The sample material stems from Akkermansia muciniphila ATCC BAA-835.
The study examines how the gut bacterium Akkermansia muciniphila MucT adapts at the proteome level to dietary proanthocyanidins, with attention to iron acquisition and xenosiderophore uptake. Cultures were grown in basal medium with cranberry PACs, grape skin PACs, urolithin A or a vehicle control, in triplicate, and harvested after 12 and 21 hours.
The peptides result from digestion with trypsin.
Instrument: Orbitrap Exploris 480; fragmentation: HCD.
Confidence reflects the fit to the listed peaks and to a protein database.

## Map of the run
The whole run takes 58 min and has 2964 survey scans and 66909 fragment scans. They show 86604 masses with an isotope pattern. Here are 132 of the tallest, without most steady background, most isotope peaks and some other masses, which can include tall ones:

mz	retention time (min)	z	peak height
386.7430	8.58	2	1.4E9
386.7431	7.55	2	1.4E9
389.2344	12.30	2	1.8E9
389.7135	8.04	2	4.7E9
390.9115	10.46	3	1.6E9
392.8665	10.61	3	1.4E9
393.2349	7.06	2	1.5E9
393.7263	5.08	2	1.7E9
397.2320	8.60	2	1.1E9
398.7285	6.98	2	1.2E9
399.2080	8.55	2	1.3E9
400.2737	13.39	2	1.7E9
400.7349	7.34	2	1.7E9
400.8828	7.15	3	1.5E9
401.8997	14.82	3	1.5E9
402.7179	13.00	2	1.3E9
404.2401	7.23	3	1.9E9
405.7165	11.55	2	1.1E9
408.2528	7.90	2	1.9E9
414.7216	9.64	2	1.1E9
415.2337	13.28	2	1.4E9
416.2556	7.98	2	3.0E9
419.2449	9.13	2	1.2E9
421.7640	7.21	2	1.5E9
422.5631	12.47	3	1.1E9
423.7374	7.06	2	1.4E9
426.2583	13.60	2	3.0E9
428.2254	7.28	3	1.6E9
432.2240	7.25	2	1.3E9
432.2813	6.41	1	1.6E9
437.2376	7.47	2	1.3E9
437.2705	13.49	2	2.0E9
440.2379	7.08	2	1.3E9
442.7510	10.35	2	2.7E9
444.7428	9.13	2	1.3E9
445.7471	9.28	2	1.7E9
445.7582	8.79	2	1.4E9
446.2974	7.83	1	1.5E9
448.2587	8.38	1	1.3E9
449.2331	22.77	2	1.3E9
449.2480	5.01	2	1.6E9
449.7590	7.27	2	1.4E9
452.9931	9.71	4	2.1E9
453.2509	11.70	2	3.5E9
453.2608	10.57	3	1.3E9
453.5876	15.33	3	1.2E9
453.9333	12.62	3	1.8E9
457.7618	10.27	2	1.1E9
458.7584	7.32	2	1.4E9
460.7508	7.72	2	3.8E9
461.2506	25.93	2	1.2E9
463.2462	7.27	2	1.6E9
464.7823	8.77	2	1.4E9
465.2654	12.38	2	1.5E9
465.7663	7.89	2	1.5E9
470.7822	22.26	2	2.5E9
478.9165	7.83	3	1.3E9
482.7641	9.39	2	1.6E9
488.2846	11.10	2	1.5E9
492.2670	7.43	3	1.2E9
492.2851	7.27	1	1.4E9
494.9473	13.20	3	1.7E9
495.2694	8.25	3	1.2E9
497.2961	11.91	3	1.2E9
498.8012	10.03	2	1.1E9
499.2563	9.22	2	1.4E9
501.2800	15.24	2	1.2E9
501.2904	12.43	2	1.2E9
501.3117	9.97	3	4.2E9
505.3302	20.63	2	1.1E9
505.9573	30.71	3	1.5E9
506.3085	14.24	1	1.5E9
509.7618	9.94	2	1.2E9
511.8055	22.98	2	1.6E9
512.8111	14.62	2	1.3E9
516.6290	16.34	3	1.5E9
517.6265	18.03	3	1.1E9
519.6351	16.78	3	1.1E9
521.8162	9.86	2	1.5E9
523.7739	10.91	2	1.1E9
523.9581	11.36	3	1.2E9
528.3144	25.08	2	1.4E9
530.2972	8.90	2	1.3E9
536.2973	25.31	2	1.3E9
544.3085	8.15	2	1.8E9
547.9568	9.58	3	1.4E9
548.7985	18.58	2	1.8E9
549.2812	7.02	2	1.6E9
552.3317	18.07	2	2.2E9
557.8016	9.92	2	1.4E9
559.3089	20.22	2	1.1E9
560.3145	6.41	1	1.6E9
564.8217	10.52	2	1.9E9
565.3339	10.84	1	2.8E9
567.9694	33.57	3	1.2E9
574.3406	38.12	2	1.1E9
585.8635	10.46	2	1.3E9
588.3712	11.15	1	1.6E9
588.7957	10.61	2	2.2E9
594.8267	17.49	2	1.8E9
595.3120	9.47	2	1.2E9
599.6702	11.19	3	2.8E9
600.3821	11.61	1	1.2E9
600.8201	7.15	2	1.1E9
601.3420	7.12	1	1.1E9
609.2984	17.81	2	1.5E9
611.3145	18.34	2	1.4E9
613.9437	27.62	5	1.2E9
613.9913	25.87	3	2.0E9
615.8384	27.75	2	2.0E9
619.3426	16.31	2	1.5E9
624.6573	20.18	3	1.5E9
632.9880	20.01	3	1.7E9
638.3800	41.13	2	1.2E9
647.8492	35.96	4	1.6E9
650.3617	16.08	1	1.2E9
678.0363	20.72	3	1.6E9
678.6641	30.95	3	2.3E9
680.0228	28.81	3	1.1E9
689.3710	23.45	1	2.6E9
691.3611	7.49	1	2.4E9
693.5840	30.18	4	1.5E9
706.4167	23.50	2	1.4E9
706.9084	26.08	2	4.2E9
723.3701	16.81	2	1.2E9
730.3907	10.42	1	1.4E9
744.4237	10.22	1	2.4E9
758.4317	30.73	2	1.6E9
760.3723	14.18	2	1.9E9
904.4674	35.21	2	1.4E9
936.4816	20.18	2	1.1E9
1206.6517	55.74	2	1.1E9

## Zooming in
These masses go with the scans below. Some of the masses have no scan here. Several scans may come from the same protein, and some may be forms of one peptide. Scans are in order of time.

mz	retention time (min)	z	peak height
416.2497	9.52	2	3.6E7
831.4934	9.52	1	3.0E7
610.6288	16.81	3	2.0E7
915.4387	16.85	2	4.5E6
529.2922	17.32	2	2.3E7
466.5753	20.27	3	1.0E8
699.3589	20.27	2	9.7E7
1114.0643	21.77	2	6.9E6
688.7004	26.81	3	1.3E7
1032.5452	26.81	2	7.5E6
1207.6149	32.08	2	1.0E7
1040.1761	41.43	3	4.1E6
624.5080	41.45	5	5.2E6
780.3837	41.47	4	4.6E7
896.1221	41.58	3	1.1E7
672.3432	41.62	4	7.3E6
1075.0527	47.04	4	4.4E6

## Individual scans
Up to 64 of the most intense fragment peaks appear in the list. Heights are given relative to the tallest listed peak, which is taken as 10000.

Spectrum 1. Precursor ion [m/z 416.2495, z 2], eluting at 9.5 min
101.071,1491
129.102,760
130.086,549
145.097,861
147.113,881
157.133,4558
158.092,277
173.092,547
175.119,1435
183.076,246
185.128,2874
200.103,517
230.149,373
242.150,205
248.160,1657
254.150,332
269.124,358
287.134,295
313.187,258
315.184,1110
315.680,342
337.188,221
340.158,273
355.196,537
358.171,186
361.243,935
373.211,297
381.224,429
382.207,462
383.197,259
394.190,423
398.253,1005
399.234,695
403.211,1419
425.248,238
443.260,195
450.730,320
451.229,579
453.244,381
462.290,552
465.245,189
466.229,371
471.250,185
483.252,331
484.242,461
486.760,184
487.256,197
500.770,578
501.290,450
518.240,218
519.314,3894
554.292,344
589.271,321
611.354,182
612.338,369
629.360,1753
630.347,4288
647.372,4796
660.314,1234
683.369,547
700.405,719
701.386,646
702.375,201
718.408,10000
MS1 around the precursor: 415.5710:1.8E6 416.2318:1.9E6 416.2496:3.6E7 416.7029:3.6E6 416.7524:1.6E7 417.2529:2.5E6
What each peak is: 101.071 imm. Q, 129.102 y1-H2O, 130.086 y1-NH3, 147.113 y1, 157.133 a2, 185.128 b2, 200.103 internal AQ, 230.149 y2-H2O, 248.160 y2, 269.124 internal QGT-H2O, 287.134 internal QGT, 313.187 b3, 315.184 y6-H2O++, 315.680 y6-NH3++, 358.171 internal AQGT, 361.243 y3, 443.260 a5, 453.244 b5-H2O, 462.290 y4, 471.250 b5, 519.314 y5, 629.360 y6-H2O, 630.347 y6-NH3, 647.372 y6, 700.405 y7-H2O, 701.386 y7-NH3, 718.408 y7
Sequences that fit:
1. IAQGTLTK (99%)
From: Outer membrane autotransporter barrel domain protein (Amuc_1537, B2ULH1)

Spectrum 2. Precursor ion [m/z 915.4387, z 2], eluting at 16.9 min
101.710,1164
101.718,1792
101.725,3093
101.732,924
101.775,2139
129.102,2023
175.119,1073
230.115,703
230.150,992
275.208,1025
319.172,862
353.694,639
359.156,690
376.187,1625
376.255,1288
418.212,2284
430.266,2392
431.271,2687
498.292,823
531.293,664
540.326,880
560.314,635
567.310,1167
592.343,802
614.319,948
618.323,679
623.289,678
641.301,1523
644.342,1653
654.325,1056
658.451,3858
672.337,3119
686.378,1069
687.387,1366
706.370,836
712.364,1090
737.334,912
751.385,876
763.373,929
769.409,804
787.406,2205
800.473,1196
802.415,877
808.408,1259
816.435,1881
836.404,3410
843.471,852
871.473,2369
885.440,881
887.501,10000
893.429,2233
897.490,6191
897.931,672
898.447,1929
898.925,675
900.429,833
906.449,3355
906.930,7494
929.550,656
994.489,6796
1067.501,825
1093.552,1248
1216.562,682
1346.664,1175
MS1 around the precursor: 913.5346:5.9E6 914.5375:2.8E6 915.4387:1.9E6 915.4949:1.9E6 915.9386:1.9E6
What each peak is: 175.119 y1, 230.115 b2, 319.172 y3, 614.319 b5, 763.373 y7, 900.429 y8, 906.449 p-H2O++, 906.930 p-NH3++, 1067.501 b9, 1216.562 y11
Sequences that fit:
1. TQIRDVCNHPAFEGSR (90%)
From: 3'-phosphate/5'-hydroxy nucleic acid ligase (Amuc_0909, B2UQK6)

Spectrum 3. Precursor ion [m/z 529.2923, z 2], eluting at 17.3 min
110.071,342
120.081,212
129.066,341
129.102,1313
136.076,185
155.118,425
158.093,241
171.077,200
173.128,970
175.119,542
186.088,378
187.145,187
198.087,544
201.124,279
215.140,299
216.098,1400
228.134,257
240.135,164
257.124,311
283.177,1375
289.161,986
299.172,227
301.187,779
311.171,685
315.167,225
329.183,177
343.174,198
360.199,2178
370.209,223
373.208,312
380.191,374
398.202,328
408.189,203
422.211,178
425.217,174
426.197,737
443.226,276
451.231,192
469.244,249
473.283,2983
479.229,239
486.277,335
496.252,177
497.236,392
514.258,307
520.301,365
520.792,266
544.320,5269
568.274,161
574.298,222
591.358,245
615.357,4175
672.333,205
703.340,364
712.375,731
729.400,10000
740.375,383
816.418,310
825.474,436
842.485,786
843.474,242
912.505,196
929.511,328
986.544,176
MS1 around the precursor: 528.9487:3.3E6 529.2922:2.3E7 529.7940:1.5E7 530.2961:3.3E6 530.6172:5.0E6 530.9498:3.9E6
What each peak is: 129.066 b2, 158.093 y1-NH3, 173.128 internal SI-CO, 175.119 y1, 186.088 internal NA, 198.087 b3-H2O, 201.124 internal SI, 216.098 b3, 228.134 internal IN, 257.124 internal NAA, 289.161 y3, 299.172 internal INA, 301.187 a4, 311.171 b4-H2O, 315.167 internal SIN, 329.183 b4, 343.174 y4-NH3, 360.199 y4, 370.209 internal INAA, 425.217 b5-H2O, 426.197 b5-NH3, 443.226 b5, 473.283 y5, 496.252 b6-H2O, 497.236 b6-NH3, 514.258 b6, 544.320 y6, 568.274 b7-NH3, 615.357 y7, 712.375 y8-NH3, 729.400 y8, 842.485 y9, 929.511 y10, 986.544 y11
Sequences that fit:
1. AGSINAALAGGR (99%)
From: Outer membrane autotransporter barrel domain protein (Amuc_1537, B2ULH1)

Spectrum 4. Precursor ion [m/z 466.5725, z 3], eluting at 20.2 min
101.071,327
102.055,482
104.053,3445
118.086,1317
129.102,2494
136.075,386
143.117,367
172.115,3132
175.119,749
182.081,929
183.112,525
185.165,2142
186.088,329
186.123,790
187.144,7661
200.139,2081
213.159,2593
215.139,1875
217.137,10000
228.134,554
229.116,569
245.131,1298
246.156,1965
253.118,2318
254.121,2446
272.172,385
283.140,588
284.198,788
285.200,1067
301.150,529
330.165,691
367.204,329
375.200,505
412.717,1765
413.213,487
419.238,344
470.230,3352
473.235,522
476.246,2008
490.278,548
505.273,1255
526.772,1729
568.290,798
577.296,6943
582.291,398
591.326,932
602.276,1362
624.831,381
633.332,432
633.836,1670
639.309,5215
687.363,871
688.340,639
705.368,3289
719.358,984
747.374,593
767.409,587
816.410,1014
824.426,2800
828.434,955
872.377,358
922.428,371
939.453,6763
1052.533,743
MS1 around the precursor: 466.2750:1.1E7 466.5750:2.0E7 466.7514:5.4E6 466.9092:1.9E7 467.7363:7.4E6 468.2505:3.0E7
What each peak is: 102.055 imm. E, 104.053 imm. M, 136.075 imm. Y, 175.119 y1, 186.123 internal GK, 187.144 internal IT-CO, 215.139 internal IT, 217.137 a2, 229.116 internal ID, 245.131 b2, 246.156 y2, 301.150 internal DGK, 330.165 internal TID, 375.200 y3, 412.717 y7++, 470.230 y8++, 476.246 y4, 526.772 y9++, 568.290 y10-H2O++, 577.296 y10++, 624.831 y11-H2O++, 633.836 y11++, 639.309 y5, 767.409 y6, 824.426 y7, 922.428 y8-NH3, 939.453 y8, 1052.533 y9
Sequences that fit:
1. MITIDGKYTEAR (90%)
From: 3'-phosphate/5'-hydroxy nucleic acid ligase (Amuc_0909, B2UQK6)
Probable co-eluting peptide: NLNTAFPR/2 at m/z 466.75, with 228.134 b2, 272.172 y2, 419.238 y3, 490.278 y4, 591.326 y5, 705.368 y6

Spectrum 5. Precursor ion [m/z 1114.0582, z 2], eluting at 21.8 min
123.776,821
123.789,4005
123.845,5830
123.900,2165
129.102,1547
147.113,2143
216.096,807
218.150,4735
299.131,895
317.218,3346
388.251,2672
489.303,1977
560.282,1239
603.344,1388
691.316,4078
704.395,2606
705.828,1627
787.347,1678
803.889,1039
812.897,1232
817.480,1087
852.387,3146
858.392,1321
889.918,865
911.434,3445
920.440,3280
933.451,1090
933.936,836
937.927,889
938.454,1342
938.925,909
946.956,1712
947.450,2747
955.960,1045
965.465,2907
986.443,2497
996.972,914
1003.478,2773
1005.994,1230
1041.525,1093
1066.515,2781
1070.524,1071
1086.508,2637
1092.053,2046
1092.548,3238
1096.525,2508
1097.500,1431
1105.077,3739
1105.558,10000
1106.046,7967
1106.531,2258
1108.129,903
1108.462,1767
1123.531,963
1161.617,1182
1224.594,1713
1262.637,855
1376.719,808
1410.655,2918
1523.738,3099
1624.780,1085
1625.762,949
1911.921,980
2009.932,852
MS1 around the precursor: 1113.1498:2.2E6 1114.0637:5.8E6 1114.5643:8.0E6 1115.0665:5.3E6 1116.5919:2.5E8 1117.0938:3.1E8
What each peak is: 129.102 y1-H2O, 147.113 y1, 216.096 internal TN, 218.150 y2, 317.218 y3, 388.251 y4, 489.303 y5, 560.282 b5, 603.344 y6, 704.395 y7, 705.828 b13++, 803.889 b15-H2O++, 812.897 b15++, 817.480 y8, 852.387 b7, 911.434 b17-H2O++, 920.440 b17++, 946.956 b18-H2O++, 947.450 b8-H2O, 955.960 b18++, 965.465 b8, 996.972 b19-NH3++, 1066.515 b9, 1105.077 p-H2O++, 1105.558 p-NH3++, 1123.531 b10, 1161.617 y12, 1224.594 b11, 1410.655 b13, 1523.738 b14, 1624.780 b15
Sequences that fit:
1. NSTTRYELTGTGEITNTAVAK (90%)
From: Outer membrane autotransporter barrel domain protein (Amuc_1537, B2ULH1)

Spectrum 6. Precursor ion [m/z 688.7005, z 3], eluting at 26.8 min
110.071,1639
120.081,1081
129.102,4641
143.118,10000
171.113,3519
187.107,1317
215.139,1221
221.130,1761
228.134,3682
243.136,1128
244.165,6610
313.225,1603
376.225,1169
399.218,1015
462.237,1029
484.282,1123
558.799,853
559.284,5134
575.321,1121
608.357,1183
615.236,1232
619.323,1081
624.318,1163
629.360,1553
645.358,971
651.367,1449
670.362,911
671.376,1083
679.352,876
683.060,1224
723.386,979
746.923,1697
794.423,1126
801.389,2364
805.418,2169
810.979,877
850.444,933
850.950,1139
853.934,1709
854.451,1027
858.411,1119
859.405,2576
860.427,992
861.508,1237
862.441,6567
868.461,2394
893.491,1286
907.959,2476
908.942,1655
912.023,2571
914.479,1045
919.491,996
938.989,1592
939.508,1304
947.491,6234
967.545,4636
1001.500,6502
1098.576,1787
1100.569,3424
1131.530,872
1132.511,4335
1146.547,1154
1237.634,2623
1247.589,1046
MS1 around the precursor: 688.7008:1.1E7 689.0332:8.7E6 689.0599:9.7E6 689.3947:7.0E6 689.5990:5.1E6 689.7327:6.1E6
What each peak is: 110.071 imm. H, 143.118 a2, 171.113 b2, 187.107 internal VS, 215.139 internal TL, 228.134 b3, 559.284 y5, 619.323 y12++, 801.389 y8, 805.418 y16++, 853.934 y17-NH3++, 862.441 y17++, 914.479 y9, 938.989 y19-NH3++, 947.491 y19++, 1001.500 y10, 1100.569 y11, 1237.634 y12
Sequences that fit:
1. AVGINGTTLHVSLNGAPEASR (99%)
From: Outer membrane autotransporter barrel domain protein (Amuc_1537, B2ULH1)

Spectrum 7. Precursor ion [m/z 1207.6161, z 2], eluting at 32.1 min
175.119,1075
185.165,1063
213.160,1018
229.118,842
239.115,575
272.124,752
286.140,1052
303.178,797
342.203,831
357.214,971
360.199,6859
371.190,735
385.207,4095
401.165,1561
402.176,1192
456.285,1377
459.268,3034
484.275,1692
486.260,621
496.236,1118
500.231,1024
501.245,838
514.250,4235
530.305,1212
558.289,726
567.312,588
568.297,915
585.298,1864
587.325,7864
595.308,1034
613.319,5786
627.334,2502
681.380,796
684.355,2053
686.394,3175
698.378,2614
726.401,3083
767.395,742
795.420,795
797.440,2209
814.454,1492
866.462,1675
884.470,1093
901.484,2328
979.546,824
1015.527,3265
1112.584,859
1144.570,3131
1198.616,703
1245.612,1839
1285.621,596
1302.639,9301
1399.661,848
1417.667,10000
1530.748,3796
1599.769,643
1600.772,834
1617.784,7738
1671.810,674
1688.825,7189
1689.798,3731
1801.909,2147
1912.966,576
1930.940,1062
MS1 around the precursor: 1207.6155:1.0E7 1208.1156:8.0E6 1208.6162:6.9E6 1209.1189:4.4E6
What each peak is: 175.119 y1, 185.165 a2, 213.160 b2, 229.118 internal VE, 272.124 internal GDV, 286.140 internal LGD, 303.178 y3, 342.203 internal VEI, 357.214 a4, 360.199 y4, 385.207 b4, 401.165 internal GDVE, 456.285 a5, 459.268 y5, 484.275 b5, 530.305 y6, 587.325 y7, 595.308 b6-H2O, 613.319 b6, 686.394 y8, 726.401 b7, 797.440 b8, 814.454 y9, 866.462 b9-H2O, 884.470 b9, 901.484 y10, 979.546 b10-H2O, 1015.527 y11, 1112.584 b11, 1144.570 y12, 1198.616 p-H2O++, 1245.612 y13, 1285.621 y14-NH3, 1302.639 y14, 1399.661 y15-H2O, 1417.667 y15, 1530.748 y16, 1599.769 y17-H2O, 1600.772 b16, 1617.784 y17, 1688.825 y18, 1801.909 y19, 1930.940 y20
Sequences that fit:
1. VLGDVEIASLDGTENSQVGAVGGAR (99%)
From: Outer membrane autotransporter barrel domain protein (Amuc_1537, B2ULH1)

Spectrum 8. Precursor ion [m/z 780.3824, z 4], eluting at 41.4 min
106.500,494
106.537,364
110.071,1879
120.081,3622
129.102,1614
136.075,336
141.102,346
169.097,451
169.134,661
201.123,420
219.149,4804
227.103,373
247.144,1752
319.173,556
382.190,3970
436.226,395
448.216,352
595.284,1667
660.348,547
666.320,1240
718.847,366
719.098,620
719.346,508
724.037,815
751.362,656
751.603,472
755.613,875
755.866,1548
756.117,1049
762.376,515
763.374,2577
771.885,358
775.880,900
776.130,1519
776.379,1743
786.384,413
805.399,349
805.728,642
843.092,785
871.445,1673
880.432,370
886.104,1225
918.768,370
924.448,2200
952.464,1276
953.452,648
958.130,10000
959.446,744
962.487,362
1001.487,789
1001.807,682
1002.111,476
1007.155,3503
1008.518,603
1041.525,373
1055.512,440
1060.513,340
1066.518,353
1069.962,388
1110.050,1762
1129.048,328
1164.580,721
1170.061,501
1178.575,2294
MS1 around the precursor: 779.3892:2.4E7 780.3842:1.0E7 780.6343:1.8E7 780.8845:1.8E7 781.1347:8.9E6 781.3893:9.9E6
What each peak is: 110.071 imm. H, 120.081 imm. F, 141.102 internal PA-CO, 169.097 internal PA, 219.149 a2, 247.144 b2, 319.173 y3, 382.190 y7++, 448.216 y4, 595.284 y5, 666.320 y6, 718.847 y25++++, 719.098 y25++++ isotope, 719.346 y25++++ 2nd isotope, 724.037 y19+++, 751.362 b13-NH3++, 755.613 y26++++, 755.866 y26++++ isotope, 756.117 y26++++ 2nd isotope, 762.376 y20+++, 763.374 y7, 775.880 p-H2O++++, 776.130 p-NH3++++, 776.379 p-NH3++++ isotope, 805.399 y21+++, 805.728 y21+++ isotope, 843.092 y22+++, 886.104 y23+++, 924.448 y24+++, 958.130 y25+++, 1007.155 y26+++, 1110.050 b19++, 1170.061 b20-NH3++, 1178.575 b20++
Sequences that fit:
1. VFTDELEDLARTQIRDVCNHPAFEGSR (99%)
From: 3'-phosphate/5'-hydroxy nucleic acid ligase (Amuc_0909, B2UQK6)

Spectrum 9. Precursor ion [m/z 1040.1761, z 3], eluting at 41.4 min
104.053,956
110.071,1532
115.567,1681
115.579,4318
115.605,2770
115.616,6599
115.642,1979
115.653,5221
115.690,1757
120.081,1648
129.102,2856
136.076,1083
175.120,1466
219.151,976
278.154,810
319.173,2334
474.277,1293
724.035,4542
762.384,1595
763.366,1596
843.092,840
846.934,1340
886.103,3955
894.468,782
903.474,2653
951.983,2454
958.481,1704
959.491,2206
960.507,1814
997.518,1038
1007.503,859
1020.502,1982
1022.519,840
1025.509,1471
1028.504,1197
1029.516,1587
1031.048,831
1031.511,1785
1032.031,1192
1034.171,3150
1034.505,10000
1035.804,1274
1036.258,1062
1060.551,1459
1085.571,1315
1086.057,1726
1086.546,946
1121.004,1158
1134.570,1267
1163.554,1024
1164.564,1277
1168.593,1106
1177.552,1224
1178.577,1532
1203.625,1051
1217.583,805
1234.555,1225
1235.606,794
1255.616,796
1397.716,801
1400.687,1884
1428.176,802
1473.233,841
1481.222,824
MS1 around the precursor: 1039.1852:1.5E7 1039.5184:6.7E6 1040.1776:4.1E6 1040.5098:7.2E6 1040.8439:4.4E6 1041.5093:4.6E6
Same neutral mass as scan 8, at another charge and at about the same time. Shared peaks include scan 8's b20++, y3 and y7.
What each peak is: 110.071 imm. H, 120.081 imm. F, 175.120 y1, 219.151 a2, 319.173 y3, 763.366 y7, 894.468 b15++, 951.983 b16++, 1020.502 y18-NH3++, 1034.171 p-H2O+++, 1034.505 p-NH3+++, 1085.571 y19++, 1134.570 y20-NH3++, 1178.577 b20++, 1255.616 y22-NH3++, 1400.687 b24++, 1428.176 y25-NH3++
Sequences that fit:
1. VFTDELEDLARTQIRDVCNHPAFEGSR (60%)
From: 3'-phosphate/5'-hydroxy nucleic acid ligase (Amuc_0909, B2UQK6), if the peptide is right

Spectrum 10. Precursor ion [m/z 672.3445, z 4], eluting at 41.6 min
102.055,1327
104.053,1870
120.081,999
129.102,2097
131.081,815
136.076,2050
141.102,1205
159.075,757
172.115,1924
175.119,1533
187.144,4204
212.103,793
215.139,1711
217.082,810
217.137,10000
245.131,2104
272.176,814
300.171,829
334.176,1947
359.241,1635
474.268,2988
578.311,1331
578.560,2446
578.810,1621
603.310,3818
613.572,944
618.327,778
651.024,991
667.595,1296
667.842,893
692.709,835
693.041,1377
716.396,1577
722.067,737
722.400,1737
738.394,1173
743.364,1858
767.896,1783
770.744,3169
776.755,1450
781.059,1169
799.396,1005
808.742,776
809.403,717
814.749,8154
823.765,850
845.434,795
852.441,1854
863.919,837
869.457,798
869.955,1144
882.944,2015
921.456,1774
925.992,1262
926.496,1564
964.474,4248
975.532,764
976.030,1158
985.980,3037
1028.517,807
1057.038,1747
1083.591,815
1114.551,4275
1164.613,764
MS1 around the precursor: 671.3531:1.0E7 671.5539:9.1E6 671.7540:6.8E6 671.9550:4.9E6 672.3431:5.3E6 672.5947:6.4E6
Against scan 4, this peptide measures about 1288.65 Da heavier. Shared peaks include scan 4's b2 and y1. Moved by the same mass, divided by the ion's charge: scan 4's y7++ to 1057.038 (y18++ here), y8++ to 1114.551 (y19++ here).
What each peak is: 102.055 imm. E, 104.053 imm. M, 120.081 imm. F, 136.076 imm. Y, 175.119 y1, 187.144 internal IT-CO, 215.139 internal IT, 217.082 internal TD, 217.137 a2, 245.131 b2, 359.241 y3, 474.268 y4, 603.310 y5, 667.842 p-H2O++++, 716.396 y6, 743.364 y19+++, 767.896 y13++, 781.059 y20+++, 814.749 y21+++, 845.434 y7, 852.441 y22+++, 882.944 y15++, 921.456 b16++, 964.474 y16++, 985.980 b17++, 1028.517 y17++, 1057.038 y18++, 1114.551 y19++
Sequences that fit:
1. MITIDGKYTEARVFTDELEDLAR (99%)
From: 3'-phosphate/5'-hydroxy nucleic acid ligase (Amuc_0909, B2UQK6)

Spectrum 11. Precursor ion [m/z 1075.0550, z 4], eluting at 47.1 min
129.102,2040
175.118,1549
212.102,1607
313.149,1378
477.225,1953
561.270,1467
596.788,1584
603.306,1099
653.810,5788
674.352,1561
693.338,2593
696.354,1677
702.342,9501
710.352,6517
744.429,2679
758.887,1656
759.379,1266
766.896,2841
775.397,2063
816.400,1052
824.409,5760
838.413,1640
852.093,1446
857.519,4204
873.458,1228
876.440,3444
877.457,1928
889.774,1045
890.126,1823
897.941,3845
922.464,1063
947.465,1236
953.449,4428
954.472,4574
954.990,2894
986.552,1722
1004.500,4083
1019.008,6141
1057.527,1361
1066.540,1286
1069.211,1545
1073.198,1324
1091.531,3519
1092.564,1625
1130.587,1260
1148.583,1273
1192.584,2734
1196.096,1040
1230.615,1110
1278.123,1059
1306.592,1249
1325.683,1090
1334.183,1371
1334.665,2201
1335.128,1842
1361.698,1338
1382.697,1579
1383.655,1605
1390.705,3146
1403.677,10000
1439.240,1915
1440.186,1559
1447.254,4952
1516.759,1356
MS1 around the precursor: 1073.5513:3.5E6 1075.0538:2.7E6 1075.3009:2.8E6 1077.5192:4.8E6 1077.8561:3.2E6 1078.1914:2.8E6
What each peak is: nothing assigned
Sequences that fit: not identified

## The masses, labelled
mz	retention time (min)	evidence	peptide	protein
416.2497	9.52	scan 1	IAQGTLTK	Outer membrane autotransporter barrel domain protein (B2ULH1)
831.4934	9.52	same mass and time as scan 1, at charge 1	IAQGTLTK	Outer membrane autotransporter barrel domain protein (B2ULH1)
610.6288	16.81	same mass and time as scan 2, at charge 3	TQIRDVCNHPAFEGSR	3'-phosphate/5'-hydroxy nucleic acid ligase (B2UQK6)
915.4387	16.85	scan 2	TQIRDVCNHPAFEGSR	3'-phosphate/5'-hydroxy nucleic acid ligase (B2UQK6)
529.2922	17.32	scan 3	AGSINAALAGGR	Outer membrane autotransporter barrel domain protein (B2ULH1)
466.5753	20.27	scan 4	MITIDGKYTEAR	3'-phosphate/5'-hydroxy nucleic acid ligase (B2UQK6)
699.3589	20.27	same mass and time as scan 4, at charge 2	MITIDGKYTEAR	3'-phosphate/5'-hydroxy nucleic acid ligase (B2UQK6)
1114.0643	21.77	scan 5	NSTTRYELTGTGEITNTAVAK	Outer membrane autotransporter barrel domain protein (B2ULH1)
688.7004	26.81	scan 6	AVGINGTTLHVSLNGAPEASR	Outer membrane autotransporter barrel domain protein (B2ULH1)
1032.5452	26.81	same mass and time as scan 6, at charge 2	AVGINGTTLHVSLNGAPEASR	Outer membrane autotransporter barrel domain protein (B2ULH1)
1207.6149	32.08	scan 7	VLGDVEIASLDGTENSQVGAVGGAR	Outer membrane autotransporter barrel domain protein (B2ULH1)
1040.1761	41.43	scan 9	VFTDELEDLARTQIRDVCNHPAFEGSR (uncertain)	3'-phosphate/5'-hydroxy nucleic acid ligase (B2UQK6), if the peptide is right
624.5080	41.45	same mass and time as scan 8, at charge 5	VFTDELEDLARTQIRDVCNHPAFEGSR	3'-phosphate/5'-hydroxy nucleic acid ligase (B2UQK6)
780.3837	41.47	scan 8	VFTDELEDLARTQIRDVCNHPAFEGSR	3'-phosphate/5'-hydroxy nucleic acid ligase (B2UQK6)
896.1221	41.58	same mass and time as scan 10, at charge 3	MITIDGKYTEARVFTDELEDLAR	3'-phosphate/5'-hydroxy nucleic acid ligase (B2UQK6)
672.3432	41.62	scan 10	MITIDGKYTEARVFTDELEDLAR	3'-phosphate/5'-hydroxy nucleic acid ligase (B2UQK6)
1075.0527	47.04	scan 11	no label	-

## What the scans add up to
- Scans 1, 3, 5, 6 and 7: 5 peptides of Outer membrane autotransporter barrel domain protein (Amuc_1537, B2ULH1). These scans cover residues 434-445, 1115-1135, 1434-1458, 1715-1722 and 2322-2342 of its 3152 residues.
- Scans 2, 4, 8 and 10: 4 peptides of 3'-phosphate/5'-hydroxy nucleic acid ligase (Amuc_0909, B2UQK6). These scans cover residues 1-39 of its 371 residues. Scan 9 may belong here too.